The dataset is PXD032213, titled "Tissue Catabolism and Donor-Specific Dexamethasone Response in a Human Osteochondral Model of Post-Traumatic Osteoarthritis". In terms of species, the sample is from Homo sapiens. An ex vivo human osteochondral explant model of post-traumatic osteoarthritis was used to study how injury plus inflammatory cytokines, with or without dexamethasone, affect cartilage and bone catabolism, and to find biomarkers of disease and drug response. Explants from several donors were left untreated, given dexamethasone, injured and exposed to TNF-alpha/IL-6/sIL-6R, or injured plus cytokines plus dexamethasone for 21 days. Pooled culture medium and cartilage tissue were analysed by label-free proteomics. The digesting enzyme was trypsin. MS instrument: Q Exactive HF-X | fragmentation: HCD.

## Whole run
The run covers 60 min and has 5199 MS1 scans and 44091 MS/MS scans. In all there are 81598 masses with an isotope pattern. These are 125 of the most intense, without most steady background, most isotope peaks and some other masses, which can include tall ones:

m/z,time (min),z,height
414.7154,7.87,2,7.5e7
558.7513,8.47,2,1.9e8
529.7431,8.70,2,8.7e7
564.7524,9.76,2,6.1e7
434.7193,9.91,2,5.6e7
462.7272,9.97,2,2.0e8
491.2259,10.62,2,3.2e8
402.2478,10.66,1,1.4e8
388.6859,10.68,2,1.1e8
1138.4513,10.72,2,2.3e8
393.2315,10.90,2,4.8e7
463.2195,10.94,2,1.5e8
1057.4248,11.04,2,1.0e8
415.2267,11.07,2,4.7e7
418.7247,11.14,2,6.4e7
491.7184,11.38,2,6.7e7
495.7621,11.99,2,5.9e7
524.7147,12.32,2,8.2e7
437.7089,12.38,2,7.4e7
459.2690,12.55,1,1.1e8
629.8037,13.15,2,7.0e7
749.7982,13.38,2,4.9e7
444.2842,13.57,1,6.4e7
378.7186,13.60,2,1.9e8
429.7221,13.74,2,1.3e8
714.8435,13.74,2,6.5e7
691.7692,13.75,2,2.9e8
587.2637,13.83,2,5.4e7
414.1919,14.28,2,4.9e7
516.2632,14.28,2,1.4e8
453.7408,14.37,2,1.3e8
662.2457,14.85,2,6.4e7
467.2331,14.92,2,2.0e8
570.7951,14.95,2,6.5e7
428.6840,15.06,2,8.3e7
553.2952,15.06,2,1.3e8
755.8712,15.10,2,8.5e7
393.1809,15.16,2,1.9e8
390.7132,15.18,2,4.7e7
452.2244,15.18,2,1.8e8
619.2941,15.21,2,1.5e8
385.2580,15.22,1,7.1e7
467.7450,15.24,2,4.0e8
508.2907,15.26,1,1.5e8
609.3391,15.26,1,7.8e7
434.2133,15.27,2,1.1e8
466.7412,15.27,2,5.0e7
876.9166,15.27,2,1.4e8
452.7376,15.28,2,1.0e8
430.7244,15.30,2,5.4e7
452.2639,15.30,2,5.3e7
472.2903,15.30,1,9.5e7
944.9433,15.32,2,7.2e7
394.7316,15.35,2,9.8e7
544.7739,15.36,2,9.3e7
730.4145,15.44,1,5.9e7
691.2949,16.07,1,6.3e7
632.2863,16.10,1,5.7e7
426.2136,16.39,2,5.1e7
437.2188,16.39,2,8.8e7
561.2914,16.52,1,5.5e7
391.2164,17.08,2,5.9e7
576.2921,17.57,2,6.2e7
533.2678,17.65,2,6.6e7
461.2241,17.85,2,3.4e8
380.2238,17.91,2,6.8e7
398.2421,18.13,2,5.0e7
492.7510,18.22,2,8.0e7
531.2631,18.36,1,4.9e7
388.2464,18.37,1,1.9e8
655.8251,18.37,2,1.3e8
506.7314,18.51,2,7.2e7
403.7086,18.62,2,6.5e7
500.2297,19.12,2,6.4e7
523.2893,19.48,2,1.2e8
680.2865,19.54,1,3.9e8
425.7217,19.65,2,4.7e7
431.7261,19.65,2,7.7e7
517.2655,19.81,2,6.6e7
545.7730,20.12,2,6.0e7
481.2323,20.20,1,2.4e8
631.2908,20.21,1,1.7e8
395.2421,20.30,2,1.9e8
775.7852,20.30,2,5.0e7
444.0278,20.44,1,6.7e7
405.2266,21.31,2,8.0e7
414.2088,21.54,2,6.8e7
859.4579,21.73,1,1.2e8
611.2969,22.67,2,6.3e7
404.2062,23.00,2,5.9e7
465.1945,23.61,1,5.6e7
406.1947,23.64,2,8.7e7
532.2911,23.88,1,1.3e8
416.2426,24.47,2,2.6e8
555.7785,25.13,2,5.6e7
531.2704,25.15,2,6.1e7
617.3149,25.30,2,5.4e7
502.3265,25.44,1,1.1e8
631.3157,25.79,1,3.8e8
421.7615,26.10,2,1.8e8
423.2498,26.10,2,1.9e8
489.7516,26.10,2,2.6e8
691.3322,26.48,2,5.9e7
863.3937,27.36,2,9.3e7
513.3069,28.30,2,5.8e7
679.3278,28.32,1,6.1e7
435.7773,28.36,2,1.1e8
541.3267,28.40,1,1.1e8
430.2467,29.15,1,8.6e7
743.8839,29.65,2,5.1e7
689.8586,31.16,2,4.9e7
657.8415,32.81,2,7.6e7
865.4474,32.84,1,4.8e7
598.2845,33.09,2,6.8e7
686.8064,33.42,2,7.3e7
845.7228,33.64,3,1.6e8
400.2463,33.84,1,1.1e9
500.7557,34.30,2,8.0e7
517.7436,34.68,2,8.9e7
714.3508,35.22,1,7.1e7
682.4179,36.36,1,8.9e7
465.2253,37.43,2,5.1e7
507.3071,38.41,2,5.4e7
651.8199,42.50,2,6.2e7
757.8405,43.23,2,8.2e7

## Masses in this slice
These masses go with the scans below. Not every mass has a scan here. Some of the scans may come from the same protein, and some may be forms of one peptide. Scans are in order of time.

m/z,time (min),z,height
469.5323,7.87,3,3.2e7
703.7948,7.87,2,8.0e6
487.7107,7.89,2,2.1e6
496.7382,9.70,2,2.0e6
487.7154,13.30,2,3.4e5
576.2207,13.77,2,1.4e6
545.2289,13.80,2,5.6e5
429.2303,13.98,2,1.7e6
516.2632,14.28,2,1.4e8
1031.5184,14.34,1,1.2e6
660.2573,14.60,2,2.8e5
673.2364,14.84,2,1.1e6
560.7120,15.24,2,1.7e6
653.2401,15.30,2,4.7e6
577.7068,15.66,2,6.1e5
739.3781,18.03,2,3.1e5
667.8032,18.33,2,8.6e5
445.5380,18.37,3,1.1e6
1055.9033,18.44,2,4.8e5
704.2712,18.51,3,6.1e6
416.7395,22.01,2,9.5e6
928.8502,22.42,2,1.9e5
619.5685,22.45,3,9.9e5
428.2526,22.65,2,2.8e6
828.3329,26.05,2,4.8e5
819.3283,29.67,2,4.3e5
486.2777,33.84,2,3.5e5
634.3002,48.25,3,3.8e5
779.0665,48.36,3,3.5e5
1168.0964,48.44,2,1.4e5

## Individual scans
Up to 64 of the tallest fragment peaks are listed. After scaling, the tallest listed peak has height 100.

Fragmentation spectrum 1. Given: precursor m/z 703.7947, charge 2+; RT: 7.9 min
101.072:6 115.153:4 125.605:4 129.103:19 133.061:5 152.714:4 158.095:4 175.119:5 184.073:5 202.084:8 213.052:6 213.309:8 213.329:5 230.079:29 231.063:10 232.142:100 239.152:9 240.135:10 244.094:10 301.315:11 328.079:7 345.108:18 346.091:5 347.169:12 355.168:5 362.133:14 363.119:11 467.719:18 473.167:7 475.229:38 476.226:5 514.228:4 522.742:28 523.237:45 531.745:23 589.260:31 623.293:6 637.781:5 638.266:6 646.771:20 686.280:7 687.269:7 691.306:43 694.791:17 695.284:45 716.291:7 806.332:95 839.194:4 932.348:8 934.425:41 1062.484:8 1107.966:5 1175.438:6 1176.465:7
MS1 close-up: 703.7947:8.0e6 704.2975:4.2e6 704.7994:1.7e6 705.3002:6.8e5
Potential peptides:
1. NDDQKDTDQDGR [99%]
Identified fragments: 232.142 = y2; 806.332 = y7; 523.237 = y9-NH3^2; 695.284 = precursor-NH3^2; 691.306 = y6; 934.425 = y8; 475.229 = y4; 589.260 = y10^2; 230.079 = b2; 522.742 = y9-H2O^2; 531.745 = y9^2; 646.771 = y11^2; 345.108 = b3; 467.719 = y8^2; 694.791 = precursor-H2O^2; 347.169 = y3; 244.094 = internal DQ; 231.063 = internal DD; 202.084 = a2; 1062.484 = y9; 932.348 = b8; 716.291 = b6; 473.167 = b4; 328.079 = b3-NH3; 638.266 = y11-NH3^2; 101.072 = Imm-Q; 213.052 = b2-NH3; 1175.438 = b10; 175.119 = y1; 637.781 = y11-H2O^2; 158.095 = y1-NH3

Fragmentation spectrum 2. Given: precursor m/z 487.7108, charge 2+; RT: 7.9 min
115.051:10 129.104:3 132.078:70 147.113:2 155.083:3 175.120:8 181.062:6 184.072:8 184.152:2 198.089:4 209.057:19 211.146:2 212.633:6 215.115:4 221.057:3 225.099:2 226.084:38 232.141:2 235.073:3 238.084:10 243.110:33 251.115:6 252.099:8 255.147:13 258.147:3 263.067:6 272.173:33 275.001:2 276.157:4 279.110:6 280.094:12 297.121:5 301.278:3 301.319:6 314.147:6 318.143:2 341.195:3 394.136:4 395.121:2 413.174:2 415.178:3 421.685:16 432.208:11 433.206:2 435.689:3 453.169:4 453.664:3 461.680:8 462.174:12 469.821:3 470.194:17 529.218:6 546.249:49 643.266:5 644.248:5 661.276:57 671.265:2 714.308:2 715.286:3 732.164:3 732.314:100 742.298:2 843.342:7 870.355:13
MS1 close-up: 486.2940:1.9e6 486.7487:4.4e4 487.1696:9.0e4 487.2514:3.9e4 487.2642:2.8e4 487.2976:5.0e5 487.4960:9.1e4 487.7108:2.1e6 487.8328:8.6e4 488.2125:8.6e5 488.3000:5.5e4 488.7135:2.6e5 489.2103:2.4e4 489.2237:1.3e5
Potential peptides:
1. NQADNC(+57.02)PR [99%]
Identified fragments: 732.314 = y6; 661.276 = y5; 546.249 = y4; 226.084 = b2-NH3; 243.110 = b2; 272.173 = y2; 421.685 = y7-H2O^2; 255.147 = y2-NH3; 432.208 = y3; 175.120 = y1; 843.342 = y7-NH3; 314.147 = b3; 529.218 = y4-NH3; 644.248 = y5-NH3; 643.266 = y5-H2O; 297.121 = b3-NH3; 215.115 = a2; 715.286 = y6-NH3; 415.178 = y3-NH3; 225.099 = b2-H2O; 714.308 = y6-H2O

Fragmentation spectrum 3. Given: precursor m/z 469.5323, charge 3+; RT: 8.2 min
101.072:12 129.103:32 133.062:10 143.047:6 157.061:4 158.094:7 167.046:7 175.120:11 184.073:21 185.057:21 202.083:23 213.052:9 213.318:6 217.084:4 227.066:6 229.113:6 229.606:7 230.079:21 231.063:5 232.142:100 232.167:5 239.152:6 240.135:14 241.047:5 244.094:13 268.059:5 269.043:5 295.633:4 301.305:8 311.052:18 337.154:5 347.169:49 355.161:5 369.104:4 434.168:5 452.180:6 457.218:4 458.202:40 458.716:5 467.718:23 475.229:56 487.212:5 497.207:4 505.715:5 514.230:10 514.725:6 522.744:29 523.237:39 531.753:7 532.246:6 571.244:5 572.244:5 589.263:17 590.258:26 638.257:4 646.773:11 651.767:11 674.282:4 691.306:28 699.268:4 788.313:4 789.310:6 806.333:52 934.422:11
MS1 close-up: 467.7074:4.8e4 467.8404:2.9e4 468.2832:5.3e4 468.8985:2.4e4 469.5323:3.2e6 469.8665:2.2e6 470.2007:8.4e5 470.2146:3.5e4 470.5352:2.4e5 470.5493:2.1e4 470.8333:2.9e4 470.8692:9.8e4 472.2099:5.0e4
Same neutral mass as scan 1, in a different charge state and at about the same time. Recurring here: that scan's y4, y6, y7, y8, y8^2, y9^2, y10^2 and y11^2.
Potential peptides:
1. NDDQKDTDQDGR [99%]
Identified fragments: 232.142 = y2; 475.229 = y4; 806.333 = y7; 347.169 = y3; 458.202 = y4-NH3; 523.237 = y9-NH3^2; 522.744 = y9-H2O^2; 691.306 = y6; 590.258 = y5; 202.083 = a2; 467.718 = y8^2; 230.079 = b2; 589.263 = y10^2; 244.094 = internal DQ; 101.072 = Imm-Q; 175.120 = y1; 934.422 = y8; 646.773 = y11^2; 213.052 = b2-NH3; 158.094 = y1-NH3; 229.606 = y4-NH3^2; 531.753 = y9^2; 789.310 = y7-NH3; 229.113 = y4-H2O^2; 458.716 = y8-H2O^2; 337.154 = y6-H2O^2; 572.244 = y5-H2O; 231.063 = internal DD; 699.268 = b6-NH3; 638.257 = y11-NH3^2; 457.218 = y4-H2O; 674.282 = y6-NH3; 295.633 = y5^2; 217.084 = internal DT

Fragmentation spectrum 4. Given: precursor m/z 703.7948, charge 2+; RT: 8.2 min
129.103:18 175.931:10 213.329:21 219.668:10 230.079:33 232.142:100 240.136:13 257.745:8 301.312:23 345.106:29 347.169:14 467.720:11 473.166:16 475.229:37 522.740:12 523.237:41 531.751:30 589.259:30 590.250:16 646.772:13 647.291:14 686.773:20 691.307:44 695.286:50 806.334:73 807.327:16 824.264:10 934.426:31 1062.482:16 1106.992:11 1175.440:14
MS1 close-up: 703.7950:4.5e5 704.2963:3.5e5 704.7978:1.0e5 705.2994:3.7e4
The same neutral mass as scan 3, at another charge and at about the same time. Shared peaks include that scan's y5, y6, y7, y8, y8^2, y9^2, y10^2 and y11^2.
Potential peptides:
1. NDDQKDTDQDGR [99%]
Identified fragments: 232.142 = y2; 806.334 = y7; 695.286 = precursor-NH3^2; 691.307 = y6; 523.237 = y9-NH3^2; 475.229 = y4; 230.079 = b2; 934.426 = y8; 589.259 = y10^2; 531.751 = y9^2; 345.106 = b3; 590.250 = y5; 1062.482 = y9; 473.166 = b4; 1175.440 = b10; 347.169 = y3; 646.772 = y11^2; 522.740 = y9-H2O^2; 467.720 = y8^2

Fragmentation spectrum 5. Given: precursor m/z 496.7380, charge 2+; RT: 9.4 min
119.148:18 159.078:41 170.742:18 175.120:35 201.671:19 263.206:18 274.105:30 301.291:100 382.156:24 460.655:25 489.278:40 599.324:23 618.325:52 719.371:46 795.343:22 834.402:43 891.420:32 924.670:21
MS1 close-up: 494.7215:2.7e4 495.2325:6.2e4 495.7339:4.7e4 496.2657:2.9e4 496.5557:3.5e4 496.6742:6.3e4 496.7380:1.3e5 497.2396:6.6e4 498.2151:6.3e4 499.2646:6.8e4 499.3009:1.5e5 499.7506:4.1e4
Potential peptides:
1. TGDTESQVR [99%]
Identified fragments: 618.325 = y5; 719.371 = y6; 834.402 = y7; 159.078 = b2; 489.278 = y4; 175.120 = y1; 891.420 = y8; 274.105 = b3

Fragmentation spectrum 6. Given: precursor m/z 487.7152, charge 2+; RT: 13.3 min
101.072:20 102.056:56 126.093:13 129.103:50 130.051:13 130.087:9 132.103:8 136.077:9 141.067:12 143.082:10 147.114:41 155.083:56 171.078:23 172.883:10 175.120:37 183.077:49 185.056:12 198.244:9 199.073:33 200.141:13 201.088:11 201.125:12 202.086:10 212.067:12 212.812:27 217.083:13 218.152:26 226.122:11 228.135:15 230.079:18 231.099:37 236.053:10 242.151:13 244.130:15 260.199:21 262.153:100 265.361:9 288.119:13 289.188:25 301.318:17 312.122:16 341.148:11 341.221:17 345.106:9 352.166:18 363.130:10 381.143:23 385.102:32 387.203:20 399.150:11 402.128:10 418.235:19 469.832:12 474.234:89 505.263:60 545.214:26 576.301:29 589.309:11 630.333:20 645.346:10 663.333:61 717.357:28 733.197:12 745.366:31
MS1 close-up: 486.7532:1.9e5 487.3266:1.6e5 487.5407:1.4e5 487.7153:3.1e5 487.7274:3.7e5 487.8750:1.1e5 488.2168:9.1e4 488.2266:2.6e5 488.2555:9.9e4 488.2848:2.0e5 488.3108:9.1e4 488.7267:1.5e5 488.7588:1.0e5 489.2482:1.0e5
Potential peptides:
1. DNDGVPDSR [99%]
Identified fragments: 262.153 = y2; 474.234 = y4; 175.120 = y1; 385.102 = b4-NH3; 230.079 = b2; 212.067 = b2-H2O; 402.128 = b4; 202.086 = a2; 345.106 = b3

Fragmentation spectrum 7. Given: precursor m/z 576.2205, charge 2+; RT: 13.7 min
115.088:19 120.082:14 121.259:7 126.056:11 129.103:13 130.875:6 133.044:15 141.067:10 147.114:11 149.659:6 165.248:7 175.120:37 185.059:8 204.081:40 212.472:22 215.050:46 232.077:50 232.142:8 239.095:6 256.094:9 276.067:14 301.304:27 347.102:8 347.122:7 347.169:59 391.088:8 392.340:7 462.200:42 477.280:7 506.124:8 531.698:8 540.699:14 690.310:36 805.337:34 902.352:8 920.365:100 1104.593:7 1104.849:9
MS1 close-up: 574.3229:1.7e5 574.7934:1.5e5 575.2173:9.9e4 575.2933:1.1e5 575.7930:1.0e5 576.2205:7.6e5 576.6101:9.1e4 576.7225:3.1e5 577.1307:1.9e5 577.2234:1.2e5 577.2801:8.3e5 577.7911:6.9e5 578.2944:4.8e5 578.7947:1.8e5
Potential peptides:
1. AC(+57.02)DDDIDGDR [99%]
Identified fragments: 920.365 = y8; 347.169 = y3; 232.077 = b2; 462.200 = y4; 204.081 = a2; 175.120 = y1; 690.310 = y6; 805.337 = y7; 133.044 = Imm-C(cam); 540.699 = y9^2; 276.067 = internal C(+57.02)D; 902.352 = y8-H2O; 531.698 = y9-H2O^2; 347.102 = b3; 506.124 = internal C(+57.02)DDD

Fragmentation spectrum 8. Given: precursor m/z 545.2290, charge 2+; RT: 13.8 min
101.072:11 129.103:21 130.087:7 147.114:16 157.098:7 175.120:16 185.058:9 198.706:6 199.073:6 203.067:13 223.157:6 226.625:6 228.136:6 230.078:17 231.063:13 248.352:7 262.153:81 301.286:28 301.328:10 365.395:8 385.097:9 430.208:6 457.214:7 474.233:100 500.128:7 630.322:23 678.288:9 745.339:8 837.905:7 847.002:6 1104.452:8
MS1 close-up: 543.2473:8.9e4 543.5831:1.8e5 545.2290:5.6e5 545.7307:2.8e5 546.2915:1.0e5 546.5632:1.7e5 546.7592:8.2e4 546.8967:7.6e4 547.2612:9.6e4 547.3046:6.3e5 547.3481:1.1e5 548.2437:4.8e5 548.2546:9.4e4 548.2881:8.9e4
Compared with scan 6, the neutral mass is about 115.03 Da heavier. Shared peaks include scan 6's y1, y2 and y4.
Potential peptides:
1. DDNDGVPDSR [99%]
Identified fragments: 474.233 = y4; 262.153 = y2; 630.322 = y6; 129.103 = internal GV-CO; 230.078 = internal DN; 175.120 = y1; 231.063 = b2; 203.067 = a2; 157.098 = internal GV; 500.128 = b5-NH3

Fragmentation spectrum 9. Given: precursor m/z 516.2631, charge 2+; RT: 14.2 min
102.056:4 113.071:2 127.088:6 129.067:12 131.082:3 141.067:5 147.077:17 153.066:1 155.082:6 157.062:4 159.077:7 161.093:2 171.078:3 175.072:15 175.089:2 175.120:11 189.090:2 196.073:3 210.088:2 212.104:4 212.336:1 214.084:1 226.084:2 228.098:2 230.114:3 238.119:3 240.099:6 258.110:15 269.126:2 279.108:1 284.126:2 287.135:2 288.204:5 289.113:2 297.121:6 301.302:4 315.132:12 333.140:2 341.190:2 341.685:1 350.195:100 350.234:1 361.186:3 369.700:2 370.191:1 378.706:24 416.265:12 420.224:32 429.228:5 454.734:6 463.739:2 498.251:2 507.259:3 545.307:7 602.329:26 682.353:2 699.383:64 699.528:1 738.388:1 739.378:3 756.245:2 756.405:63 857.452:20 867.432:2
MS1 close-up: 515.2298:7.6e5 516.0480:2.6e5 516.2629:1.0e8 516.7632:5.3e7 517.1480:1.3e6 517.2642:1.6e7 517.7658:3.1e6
Potential peptides:
1. SSTGPGEQLR [99%]
Identified fragments: 350.195 = y6^2; 699.383 = y6; 756.405 = y7; 420.224 = y8-H2O^2; 602.329 = y5; 378.706 = y7^2; 857.452 = y8; 147.077 = a2; 258.110 = b3-H2O; 175.072 = b2; 315.132 = b4-H2O; 416.265 = y3; 175.120 = y1; 159.077 = internal TG; 545.307 = y4; 155.082 = internal GP; 127.088 = internal GP-CO; 429.228 = y8^2; 288.204 = y2; 141.067 = internal TG-H2O; 157.062 = b2-H2O; 102.056 = Imm-E; 212.104 = internal GPG; 739.378 = y7-NH3; 131.082 = internal TG-CO; 171.078 = internal ST-H2O; 507.259 = precursor-H2O^2; 284.126 = internal PGE; 189.090 = internal ST; 369.700 = y7-H2O^2; 341.190 = y6-H2O^2; 682.353 = y6-NH3; 161.093 = internal ST-CO; 463.739 = y9-H2O^2; 333.140 = b4; 341.685 = y6-NH3^2; 738.388 = y7-H2O; 370.191 = y7-NH3^2

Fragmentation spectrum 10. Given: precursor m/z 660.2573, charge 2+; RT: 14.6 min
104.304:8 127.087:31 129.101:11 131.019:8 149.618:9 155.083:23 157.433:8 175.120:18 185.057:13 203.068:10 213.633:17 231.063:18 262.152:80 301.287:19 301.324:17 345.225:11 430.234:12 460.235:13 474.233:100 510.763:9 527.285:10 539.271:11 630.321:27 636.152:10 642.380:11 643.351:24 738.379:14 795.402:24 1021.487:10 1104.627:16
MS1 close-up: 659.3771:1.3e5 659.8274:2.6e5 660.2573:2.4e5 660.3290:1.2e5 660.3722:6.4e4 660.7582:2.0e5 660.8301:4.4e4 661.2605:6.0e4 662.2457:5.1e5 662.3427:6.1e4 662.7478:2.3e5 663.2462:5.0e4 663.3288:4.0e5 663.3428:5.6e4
Compared with scan 8, this peptide measures about 230.06 Da heavier. Shared peaks include that scan's b2, y1, y2, y4 and y6.
Potential peptides:
1. DDDDNDGVPDSR [90%]
Identified fragments: 474.233 = y4; 262.152 = y2; 630.321 = y6; 231.063 = b2; 175.120 = y1; 203.068 = a2

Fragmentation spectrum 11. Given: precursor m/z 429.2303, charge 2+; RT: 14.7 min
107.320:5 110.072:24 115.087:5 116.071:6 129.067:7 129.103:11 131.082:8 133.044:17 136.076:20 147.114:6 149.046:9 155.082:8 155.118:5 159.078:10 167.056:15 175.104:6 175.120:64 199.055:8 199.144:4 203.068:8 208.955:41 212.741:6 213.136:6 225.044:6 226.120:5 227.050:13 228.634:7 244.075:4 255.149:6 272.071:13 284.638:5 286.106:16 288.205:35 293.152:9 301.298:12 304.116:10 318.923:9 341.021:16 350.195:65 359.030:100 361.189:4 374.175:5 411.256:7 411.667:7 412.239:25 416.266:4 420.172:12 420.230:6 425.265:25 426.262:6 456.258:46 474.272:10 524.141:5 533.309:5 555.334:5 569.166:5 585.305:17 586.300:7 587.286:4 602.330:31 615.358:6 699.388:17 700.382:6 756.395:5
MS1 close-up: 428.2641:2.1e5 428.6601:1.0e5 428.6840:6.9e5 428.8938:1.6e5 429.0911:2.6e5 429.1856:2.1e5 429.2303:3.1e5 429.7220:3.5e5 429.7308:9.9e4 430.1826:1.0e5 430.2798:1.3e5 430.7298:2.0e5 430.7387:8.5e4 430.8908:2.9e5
Compared with scan 9, the neutral mass is about 174.07 Da lighter. The peaks in common include that scan's y1, y2, y3, y5, y6 and y6^2. Shifted by that mass: that scan's b4 to 159.078 (b2 here).
Potential peptides:
1. TGPGEQLR [99%]
Identified fragments: 350.195 = y6^2; 175.120 = y1; 288.205 = y2; 602.330 = y5; 699.388 = y6; 585.305 = y5-NH3; 159.078 = b2; 293.152 = y5-NH3^2; 131.082 = a2; 420.230 = precursor-H2O^2; 416.266 = y3

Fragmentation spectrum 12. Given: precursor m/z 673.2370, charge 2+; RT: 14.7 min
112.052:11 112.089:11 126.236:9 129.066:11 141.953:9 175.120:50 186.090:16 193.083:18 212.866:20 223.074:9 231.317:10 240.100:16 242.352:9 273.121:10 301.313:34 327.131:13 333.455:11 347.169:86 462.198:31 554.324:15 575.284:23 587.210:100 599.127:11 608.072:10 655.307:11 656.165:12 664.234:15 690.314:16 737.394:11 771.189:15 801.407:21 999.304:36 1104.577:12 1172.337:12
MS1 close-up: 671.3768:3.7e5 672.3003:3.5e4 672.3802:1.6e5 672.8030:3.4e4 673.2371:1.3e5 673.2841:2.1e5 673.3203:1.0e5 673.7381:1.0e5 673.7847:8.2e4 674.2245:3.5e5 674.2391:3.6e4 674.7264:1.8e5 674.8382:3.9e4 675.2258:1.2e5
Potential peptides:
1. GDAC(+57.02)DDDIDGDR with a sodium ion in place of a proton (+21.982 Da) (unlocalised) [40%]
Identified fragments: 347.169 = y3; 175.120 = y1; 999.304 = b9; 462.198 = y4; 575.284 = y5; 690.314 = y6; 771.189 = b7; 664.234 = precursor-H2O^2; 656.165 = b6; 112.089 = Imm-R-NH3; 273.121 = y2-NH3

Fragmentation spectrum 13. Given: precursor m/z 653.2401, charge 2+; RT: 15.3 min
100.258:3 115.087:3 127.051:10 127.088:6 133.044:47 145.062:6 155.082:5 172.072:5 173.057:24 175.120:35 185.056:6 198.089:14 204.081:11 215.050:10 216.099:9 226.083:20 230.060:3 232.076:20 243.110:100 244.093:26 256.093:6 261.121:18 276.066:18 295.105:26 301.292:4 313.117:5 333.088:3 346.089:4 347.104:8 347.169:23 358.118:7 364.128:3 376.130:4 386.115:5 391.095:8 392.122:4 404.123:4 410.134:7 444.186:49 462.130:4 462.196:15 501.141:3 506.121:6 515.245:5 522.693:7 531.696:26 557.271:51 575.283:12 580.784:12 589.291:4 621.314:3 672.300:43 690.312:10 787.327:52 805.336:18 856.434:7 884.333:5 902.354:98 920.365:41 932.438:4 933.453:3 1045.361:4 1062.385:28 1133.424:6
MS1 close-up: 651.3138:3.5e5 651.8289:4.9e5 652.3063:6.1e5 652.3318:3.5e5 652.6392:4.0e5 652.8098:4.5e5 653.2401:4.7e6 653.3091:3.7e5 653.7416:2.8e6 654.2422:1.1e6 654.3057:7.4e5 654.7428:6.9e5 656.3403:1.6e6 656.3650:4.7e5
Potential peptides:
1. GDAC(+57.02)DDDID(-18.01)GDR [55%]
2. GDAC(+57.02)DDD(-18.01)IDGDR [25%]
3. GDAC(+57.02)DD(-18.01)DIDGDR [5%]
Positional isomers that this scan does not fully resolve.
Identified fragments, assuming the first: 902.354 = y8; 787.327 = y7; 557.271 = y5; 444.186 = y4; 133.044 = Imm-C(cam); 672.300 = y6; 175.120 = y1; 1062.385 = y9; 244.093 = b3; 531.696 = y9^2; 173.057 = b2; 347.169 = y3; 226.083 = b3-H2O; 232.076 = internal AC(+57.02); 276.066 = internal C(+57.02)D; 204.081 = internal AC(+57.02)-CO; 216.099 = a3; 347.104 = internal DAC(+57.02); 391.095 = internal C(+57.02)DD; 522.693 = y9-H2O^2; 506.121 = internal C(+57.02)DDD; 1133.424 = y10; 145.062 = a2; 386.115 = b4-H2O; 346.089 = internal DDD; 404.123 = b4; 376.130 = a4; 462.130 = internal DAC(+57.02)D; 1045.361 = y9-NH3; 501.141 = b5-H2O

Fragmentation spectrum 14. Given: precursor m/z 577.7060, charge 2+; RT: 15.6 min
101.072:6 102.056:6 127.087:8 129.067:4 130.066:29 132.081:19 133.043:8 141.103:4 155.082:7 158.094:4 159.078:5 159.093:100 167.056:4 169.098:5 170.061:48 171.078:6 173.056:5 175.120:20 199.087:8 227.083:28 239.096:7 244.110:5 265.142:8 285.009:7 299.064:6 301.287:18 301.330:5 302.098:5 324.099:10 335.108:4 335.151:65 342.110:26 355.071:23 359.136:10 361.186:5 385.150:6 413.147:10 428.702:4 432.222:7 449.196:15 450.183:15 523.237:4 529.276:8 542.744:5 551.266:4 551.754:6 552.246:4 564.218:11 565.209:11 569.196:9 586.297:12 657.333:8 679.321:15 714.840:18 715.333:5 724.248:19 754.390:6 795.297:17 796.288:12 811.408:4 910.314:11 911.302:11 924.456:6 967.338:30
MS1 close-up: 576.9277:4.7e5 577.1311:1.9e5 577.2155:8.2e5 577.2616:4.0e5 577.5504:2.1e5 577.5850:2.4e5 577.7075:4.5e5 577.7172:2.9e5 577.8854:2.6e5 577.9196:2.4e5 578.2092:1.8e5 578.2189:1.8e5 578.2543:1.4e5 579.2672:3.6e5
Potential peptides:
1. WGDAC(+57.02)DN(+0.98)C(+57.02)R [90%]
2. WGDAC(+57.02)DNC(+57.02)R picked at isotope +1 [5%]
Deamidation and a 13C precursor both add about 1 Da.
Identified fragments, assuming the first: 159.093 = Imm-W; 335.151 = y2; 175.120 = y1; 450.183 = y3; 796.288 = y6; 565.209 = y4; 911.302 = y7; 359.136 = b3; 569.196 = precursor-NH3^2; 133.043 = Imm-C(cam); 244.110 = b2; 158.094 = y1-NH3

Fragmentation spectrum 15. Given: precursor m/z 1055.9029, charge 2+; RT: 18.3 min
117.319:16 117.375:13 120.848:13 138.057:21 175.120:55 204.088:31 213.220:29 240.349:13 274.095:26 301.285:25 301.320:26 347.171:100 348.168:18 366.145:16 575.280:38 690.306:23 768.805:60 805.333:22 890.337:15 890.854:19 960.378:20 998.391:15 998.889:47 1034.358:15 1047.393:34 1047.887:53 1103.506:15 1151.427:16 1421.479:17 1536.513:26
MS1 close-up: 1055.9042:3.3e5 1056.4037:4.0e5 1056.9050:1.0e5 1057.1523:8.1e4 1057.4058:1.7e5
Compared with scan 7, this peptide measures about 959.36 Da heavier. The peaks in common include scan 7's y1, y3, y6 and y7.
Potential peptides:
1. DTDQDGRGDAC(+57.02)DDDIDGDR [99%]
Identified fragments: 347.171 = y3; 768.805 = y14^2; 175.120 = y1; 1047.887 = precursor-NH3^2 M+1; 575.280 = y5; 1047.393 = precursor-NH3^2; 1536.513 = b14; 690.306 = y6; 805.333 = y7; 960.378 = b9; 1421.479 = b13; 1151.427 = y10; 890.337 = y16^2; 998.391 = y18^2

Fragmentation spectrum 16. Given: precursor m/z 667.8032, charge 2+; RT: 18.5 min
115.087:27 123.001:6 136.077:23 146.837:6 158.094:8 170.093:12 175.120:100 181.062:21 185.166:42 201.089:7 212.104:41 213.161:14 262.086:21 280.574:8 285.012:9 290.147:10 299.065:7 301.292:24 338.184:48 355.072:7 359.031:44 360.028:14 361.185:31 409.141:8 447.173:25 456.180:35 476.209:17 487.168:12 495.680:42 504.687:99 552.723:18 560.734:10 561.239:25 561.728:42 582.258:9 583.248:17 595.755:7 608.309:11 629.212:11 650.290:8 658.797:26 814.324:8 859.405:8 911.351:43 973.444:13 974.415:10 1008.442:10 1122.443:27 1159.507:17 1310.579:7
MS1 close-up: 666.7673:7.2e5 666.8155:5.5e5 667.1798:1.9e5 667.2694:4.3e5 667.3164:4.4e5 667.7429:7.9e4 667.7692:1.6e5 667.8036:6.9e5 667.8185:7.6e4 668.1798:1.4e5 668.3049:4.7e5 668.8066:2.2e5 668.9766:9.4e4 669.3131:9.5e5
Potential peptides:
1. LVPNPGQEDADR + an aluminium ion in place of three protons (+23.958 Da) (site open) [90%]
Identified fragments: 175.120 = y1; 504.687 = y9-NH3^2; 911.351 = y8; 561.728 = y10^2; 185.166 = a2; 212.104 = internal PN; 456.180 = y8^2; 361.185 = y3; 1122.443 = y10; 658.797 = precursor-H2O^2; 447.173 = y8-H2O^2; 552.723 = y10-H2O^2; 476.209 = y4; 213.161 = b2; 629.212 = y5; 974.415 = b9; 290.147 = y2; 859.405 = b8; 158.094 = y1-NH3

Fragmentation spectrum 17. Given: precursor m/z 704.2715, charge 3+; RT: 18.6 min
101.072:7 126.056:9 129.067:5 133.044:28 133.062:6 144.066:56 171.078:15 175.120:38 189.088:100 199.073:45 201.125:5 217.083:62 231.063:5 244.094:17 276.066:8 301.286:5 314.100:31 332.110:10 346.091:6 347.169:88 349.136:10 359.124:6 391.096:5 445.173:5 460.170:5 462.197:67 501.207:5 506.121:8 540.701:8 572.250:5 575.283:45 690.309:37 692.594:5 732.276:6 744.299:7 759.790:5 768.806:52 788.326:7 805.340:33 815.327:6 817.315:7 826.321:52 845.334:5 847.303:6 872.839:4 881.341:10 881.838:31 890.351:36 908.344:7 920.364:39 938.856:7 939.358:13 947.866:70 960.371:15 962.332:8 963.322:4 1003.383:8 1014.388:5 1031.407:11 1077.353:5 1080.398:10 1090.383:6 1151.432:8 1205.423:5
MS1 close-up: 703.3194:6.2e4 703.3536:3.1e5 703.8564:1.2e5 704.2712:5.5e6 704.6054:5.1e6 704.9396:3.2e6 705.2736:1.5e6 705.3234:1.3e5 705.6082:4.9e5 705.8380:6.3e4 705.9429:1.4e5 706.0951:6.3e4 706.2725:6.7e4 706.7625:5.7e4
Same neutral mass as scan 15, at another charge and at about the same time. The peaks in common include that scan's y1, y3, y5, y6, y7, y10, y14^2 and y16^2.
Potential peptides:
1. DTDQDGRGDAC(+57.02)DDDIDGDR [99%]
Identified fragments: 189.088 = a2; 347.169 = y3; 947.866 = y17^2; 462.197 = y4; 217.083 = b2; 768.806 = y14^2; 826.321 = y15^2; 199.073 = b2-H2O; 575.283 = y5; 920.364 = y8; 175.120 = y1; 690.309 = y6; 890.351 = y16^2; 805.340 = y7; 314.100 = b3-H2O; 881.838 = y16-NH3^2; 133.044 = Imm-C(cam); 244.094 = internal DQ; 960.371 = b9; 939.358 = y17-NH3^2; 1031.407 = b10; 1080.398 = y9; 332.110 = b3; 881.341 = y16-H2O^2; 540.701 = y9^2; 506.121 = internal C(+57.02)DDD; 1151.432 = y10; 276.066 = internal C(+57.02)D; 101.072 = Imm-Q; 817.315 = y15-H2O^2; 938.856 = y17-H2O^2; 788.326 = b7; 346.091 = internal DDD; 359.124 = internal DQD; 391.096 = internal C(+57.02)DD; 231.063 = internal DD; 1014.388 = b10-NH3; 445.173 = y4-NH3; 460.170 = b4

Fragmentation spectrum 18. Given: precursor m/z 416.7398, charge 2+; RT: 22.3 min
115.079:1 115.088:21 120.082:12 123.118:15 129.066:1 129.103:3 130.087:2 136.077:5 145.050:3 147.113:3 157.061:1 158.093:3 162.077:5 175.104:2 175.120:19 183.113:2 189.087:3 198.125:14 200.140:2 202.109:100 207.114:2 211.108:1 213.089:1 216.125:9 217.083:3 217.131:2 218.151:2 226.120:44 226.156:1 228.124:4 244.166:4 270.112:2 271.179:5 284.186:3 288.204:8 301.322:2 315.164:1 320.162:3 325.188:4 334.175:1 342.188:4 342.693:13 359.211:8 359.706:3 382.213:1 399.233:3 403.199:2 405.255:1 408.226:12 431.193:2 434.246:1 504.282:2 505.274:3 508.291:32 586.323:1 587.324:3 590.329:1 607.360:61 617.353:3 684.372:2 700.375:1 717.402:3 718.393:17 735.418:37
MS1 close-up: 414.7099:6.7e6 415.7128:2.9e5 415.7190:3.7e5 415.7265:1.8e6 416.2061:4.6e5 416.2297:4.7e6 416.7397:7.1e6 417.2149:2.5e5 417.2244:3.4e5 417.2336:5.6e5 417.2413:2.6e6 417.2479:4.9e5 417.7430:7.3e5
Potential peptides:
1. PQVGYIR [99%]
Identified fragments: 607.360 = y5; 226.120 = b2; 735.418 = y6; 508.291 = y4; 175.120 = y1; 718.393 = y6-NH3; 198.125 = a2; 408.226 = precursor-NH3^2; 288.204 = y2; 136.077 = Imm-Y; 271.179 = y2-NH3; 325.188 = b3; 158.093 = y1-NH3; 320.162 = internal VGY; 590.329 = y5-NH3; 434.246 = y3-NH3; 382.213 = b4

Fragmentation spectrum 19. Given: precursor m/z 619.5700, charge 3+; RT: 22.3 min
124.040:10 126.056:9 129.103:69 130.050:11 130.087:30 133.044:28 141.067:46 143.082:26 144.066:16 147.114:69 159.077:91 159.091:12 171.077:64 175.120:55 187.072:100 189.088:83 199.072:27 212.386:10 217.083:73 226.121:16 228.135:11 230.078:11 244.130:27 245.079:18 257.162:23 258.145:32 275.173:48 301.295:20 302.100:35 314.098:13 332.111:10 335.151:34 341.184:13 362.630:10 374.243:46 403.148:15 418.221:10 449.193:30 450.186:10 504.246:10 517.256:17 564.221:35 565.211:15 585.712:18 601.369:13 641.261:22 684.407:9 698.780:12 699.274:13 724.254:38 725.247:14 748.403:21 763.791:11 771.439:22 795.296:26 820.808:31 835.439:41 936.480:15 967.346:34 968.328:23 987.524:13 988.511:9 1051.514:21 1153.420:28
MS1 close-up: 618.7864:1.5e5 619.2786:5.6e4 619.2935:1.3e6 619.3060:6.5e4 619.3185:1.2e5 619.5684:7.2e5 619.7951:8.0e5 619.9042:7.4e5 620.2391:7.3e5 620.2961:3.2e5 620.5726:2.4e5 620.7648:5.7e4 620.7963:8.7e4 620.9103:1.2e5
Potential peptides:
1. N(+0.98)TDEDKWGDAC(+57.02)DNC(+57.02)R [98%]
Identified fragments: 189.088 = a2; 217.083 = b2; 175.120 = y1; 724.254 = y5; 564.221 = y4; 335.151 = y2; 967.346 = y8; 820.808 = y13^2; 449.193 = y3; 133.044 = Imm-C(cam); 1153.420 = y9; 199.072 = b2-H2O; 795.296 = y6; 641.261 = y10^2; 314.098 = b3-H2O; 159.091 = Imm-W; 698.780 = y11^2; 362.630 = y5^2; 332.111 = b3

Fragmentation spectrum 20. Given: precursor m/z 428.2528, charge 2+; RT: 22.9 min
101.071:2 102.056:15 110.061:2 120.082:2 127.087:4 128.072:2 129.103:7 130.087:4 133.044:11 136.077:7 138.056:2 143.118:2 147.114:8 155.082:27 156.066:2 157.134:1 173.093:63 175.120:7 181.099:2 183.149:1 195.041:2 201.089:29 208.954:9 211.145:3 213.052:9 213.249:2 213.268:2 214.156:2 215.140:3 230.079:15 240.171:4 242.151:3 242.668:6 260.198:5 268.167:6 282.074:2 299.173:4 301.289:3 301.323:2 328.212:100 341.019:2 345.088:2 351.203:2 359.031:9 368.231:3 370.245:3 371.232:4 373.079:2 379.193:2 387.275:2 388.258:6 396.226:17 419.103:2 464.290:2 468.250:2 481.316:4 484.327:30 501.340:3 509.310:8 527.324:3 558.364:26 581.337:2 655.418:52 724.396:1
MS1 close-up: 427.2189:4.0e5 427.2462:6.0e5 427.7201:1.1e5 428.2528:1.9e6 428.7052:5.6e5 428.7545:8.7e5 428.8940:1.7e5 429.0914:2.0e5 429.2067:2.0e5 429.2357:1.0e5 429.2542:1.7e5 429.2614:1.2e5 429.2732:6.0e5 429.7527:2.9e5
Potential peptides:
1. AEPGIQLK [99%]
Identified fragments: 328.212 = y6^2; 173.093 = a2; 655.418 = y6; 201.089 = b2; 155.082 = internal PG; 558.364 = y5; 396.226 = internal PGIQ; 102.056 = Imm-E; 509.310 = internal PGIQL; 147.114 = y1; 129.103 = y1-H2O; 268.167 = internal PGI; 388.258 = y3; 260.198 = y2; 371.232 = y3-NH3; 127.087 = internal PG-CO; 130.087 = y1-NH3; 299.173 = internal GIQ; 370.245 = y3-H2O; 242.151 = internal IQ; 501.340 = y4; 468.250 = b5; 101.071 = Imm-Q; 214.156 = internal IQ-CO

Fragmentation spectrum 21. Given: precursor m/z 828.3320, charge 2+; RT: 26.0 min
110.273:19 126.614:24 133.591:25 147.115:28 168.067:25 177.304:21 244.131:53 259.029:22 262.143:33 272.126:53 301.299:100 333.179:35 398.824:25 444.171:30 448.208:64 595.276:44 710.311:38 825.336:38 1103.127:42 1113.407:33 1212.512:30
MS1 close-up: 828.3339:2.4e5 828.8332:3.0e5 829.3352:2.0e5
Potential peptides:
1. DGVGDVC(+57.02)QDDFDADK [99%]
Identified fragments: 448.208 = y4; 244.131 = a3; 272.126 = b3; 595.276 = y5; 825.336 = y7; 710.311 = y6; 333.179 = y3; 262.143 = y2; 1113.407 = y9; 444.171 = b5; 1212.512 = y10; 147.115 = y1

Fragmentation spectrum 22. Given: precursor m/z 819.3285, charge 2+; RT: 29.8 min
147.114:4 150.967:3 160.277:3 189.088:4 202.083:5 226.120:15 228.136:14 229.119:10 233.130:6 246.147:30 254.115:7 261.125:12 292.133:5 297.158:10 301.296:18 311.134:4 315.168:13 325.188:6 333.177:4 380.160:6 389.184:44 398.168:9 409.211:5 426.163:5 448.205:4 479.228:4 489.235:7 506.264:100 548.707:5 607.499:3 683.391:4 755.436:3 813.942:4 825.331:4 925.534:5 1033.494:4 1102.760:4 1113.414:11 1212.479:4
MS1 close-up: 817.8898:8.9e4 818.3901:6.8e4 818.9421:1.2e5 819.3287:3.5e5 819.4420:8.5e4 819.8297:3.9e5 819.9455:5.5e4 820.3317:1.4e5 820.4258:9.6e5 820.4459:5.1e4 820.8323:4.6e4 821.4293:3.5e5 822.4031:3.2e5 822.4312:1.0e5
Against scan 21, the neutral mass is about 18.01 Da lighter. Shared peaks include scan 21's y1, y3, y4, y7 and y9. Shifted by that mass: scan 21's b3 to 254.115, b5 to 426.163.
Potential peptides:
1. D(-18.01)GVGDVC(+57.02)QDDFDADK [85%]
Identified fragments: 226.120 = a3; 315.168 = y3-H2O; 1113.414 = y9; 398.168 = a5; 254.115 = b3; 548.707 = y9-NH3^2; 426.163 = b5; 448.205 = y4; 1212.479 = y10; 825.331 = y7; 147.114 = y1; 311.134 = b4; 333.177 = y3

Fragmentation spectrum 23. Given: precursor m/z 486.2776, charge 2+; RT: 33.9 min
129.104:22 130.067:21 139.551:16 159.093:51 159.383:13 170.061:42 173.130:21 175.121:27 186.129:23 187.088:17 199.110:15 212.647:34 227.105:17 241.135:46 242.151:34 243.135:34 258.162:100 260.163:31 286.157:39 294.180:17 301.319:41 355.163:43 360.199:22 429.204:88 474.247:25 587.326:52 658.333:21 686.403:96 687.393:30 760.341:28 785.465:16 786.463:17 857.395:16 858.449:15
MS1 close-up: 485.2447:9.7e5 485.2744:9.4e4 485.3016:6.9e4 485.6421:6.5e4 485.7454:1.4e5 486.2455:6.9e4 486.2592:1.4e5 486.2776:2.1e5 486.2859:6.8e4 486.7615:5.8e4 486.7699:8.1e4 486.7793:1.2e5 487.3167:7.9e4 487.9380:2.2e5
Potential peptides:
1. WVVLNQGR [99%]
Identified fragments: 258.162 = a2; 686.403 = y6; 587.326 = y5; 159.093 = Imm-W; 286.157 = b2; 175.121 = y1; 474.247 = y4; 360.199 = y3; 785.465 = y7

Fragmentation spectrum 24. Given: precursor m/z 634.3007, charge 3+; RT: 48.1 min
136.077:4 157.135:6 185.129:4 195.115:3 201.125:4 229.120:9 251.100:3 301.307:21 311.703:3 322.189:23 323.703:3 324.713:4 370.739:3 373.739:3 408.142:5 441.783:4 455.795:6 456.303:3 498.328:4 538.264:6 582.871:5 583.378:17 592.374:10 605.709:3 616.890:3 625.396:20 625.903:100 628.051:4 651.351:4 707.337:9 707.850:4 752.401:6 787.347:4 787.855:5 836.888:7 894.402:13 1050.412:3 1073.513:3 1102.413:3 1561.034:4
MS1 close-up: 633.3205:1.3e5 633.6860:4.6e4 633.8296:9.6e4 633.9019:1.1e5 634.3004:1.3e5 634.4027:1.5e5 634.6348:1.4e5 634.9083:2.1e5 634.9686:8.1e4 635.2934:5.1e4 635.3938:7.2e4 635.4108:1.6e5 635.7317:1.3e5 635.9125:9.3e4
Potential peptides:
1. IDVC(+57.02)PENAEVTLTDFR + a sodium ion in place of a proton (+21.982 Da) (site open) [90%]
Identified fragments: 322.189 = y2; 894.402 = y15^2; 229.120 = b2; 707.337 = y12^2; 836.888 = y14^2; 752.401 = y6; 538.264 = y4; 787.855 = y13^2 M+1; 201.125 = a2; 787.347 = y13^2; 651.351 = y5; 1050.412 = b9; 1073.513 = y9

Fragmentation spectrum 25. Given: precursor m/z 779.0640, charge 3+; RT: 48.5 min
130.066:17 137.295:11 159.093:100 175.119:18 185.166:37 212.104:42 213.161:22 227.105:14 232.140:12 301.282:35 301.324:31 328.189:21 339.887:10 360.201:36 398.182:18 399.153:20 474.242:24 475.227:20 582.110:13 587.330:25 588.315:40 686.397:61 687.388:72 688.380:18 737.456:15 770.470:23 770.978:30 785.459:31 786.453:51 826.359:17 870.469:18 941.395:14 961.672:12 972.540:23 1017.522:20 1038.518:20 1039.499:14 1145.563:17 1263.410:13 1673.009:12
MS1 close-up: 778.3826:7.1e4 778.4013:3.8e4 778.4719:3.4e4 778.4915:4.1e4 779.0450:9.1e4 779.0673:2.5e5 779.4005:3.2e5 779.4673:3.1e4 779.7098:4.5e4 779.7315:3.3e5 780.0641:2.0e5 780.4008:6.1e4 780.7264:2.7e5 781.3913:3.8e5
Against scan 23, this peptide measures about 1363.63 Da heavier. Shared peaks include scan 23's y1, y3, y4, y5, y6 and y7.
Potential peptides:
1. VLDPEGDAQIDPNWVVLNQGR [99%]
Identified fragments: 159.093 = Imm-W; 686.397 = y6; 185.166 = a2; 360.201 = y3; 785.459 = y7; 587.330 = y5; 474.242 = y4; 213.161 = b2; 328.189 = b3; 399.153 = internal DPEG; 1038.518 = b10; 398.182 = internal PNW; 175.119 = y1; 232.140 = y2

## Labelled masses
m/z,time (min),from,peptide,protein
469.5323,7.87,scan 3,NDDQKDTDQDGR,COMP
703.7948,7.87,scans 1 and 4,NDDQKDTDQDGR,COMP
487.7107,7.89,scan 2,NQADNC(+57.02)PR,COMP
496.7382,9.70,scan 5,TGDTESQVR,COMP
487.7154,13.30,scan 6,DNDGVPDSR,COMP
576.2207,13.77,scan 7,AC(+57.02)DDDIDGDR,COMP
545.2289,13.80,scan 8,DDNDGVPDSR,COMP
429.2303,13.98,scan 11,TGPGEQLR,COMP
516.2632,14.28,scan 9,SSTGPGEQLR,COMP
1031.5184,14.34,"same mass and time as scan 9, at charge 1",SSTGPGEQLR,COMP
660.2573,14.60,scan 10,DDDDNDGVPDSR,COMP
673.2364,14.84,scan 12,GDAC(+57.02)DDDIDGDR with a sodium ion in place of a proton (+21.982 Da) (unlocalised) (only a guess),"COMP, if the peptide is right"
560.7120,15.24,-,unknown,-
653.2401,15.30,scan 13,GDAC(+57.02)DDDID(-18.01)GDR (site uncertain),COMP
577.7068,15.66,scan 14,WGDAC(+57.02)DN(+0.98)C(+57.02)R,COMP
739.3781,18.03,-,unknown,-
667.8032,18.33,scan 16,"LVPNPGQEDADR and an aluminium ion in place of three protons (+23.958 Da), position not fixed by the fragments",COMP
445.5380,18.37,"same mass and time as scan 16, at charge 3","LVPNPGQEDADR plus an aluminium ion in place of three protons (+23.958 Da), site not determined",COMP
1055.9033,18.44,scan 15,DTDQDGRGDAC(+57.02)DDDIDGDR,COMP
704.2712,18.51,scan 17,DTDQDGRGDAC(+57.02)DDDIDGDR,COMP
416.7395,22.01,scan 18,PQVGYIR,COMP (or a close relative)
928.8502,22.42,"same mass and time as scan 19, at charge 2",N(+0.98)TDEDKWGDAC(+57.02)DNC(+57.02)R,COMP
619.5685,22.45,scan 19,N(+0.98)TDEDKWGDAC(+57.02)DNC(+57.02)R,COMP
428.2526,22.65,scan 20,AEPGIQLK,COMP (or a close relative)
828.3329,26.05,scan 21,DGVGDVC(+57.02)QDDFDADK,COMP
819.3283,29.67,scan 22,D(-18.01)GVGDVC(+57.02)QDDFDADK,COMP
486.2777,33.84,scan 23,WVVLNQGR,COMP
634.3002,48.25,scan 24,IDVC(+57.02)PENAEVTLTDFR with a sodium ion in place of a proton (+21.982 Da) (unlocalised),COMP (or a close relative)
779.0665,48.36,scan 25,VLDPEGDAQIDPNWVVLNQGR,COMP
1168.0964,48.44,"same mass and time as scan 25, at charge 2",VLDPEGDAQIDPNWVVLNQGR,COMP

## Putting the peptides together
- Scans 1, 2, 3, 4, 5, 6, 7, 8, 9, 10, 11, 13, 14, 15, 16, 17, 18, 19, 20, 21, 22, 23, 24 and 25: 20 peptides of Cartilage oligomeric matrix protein (COMP, P49747). These scans cover residues 338-352, 356-379, 382-389, 470-481, 486-512, 517-532, 538-558, 631-638, 642-651, 657-665 and 690-696 of its 757 residues. 3 of the peptides could also come from a close relative. Scan 12 may belong here too.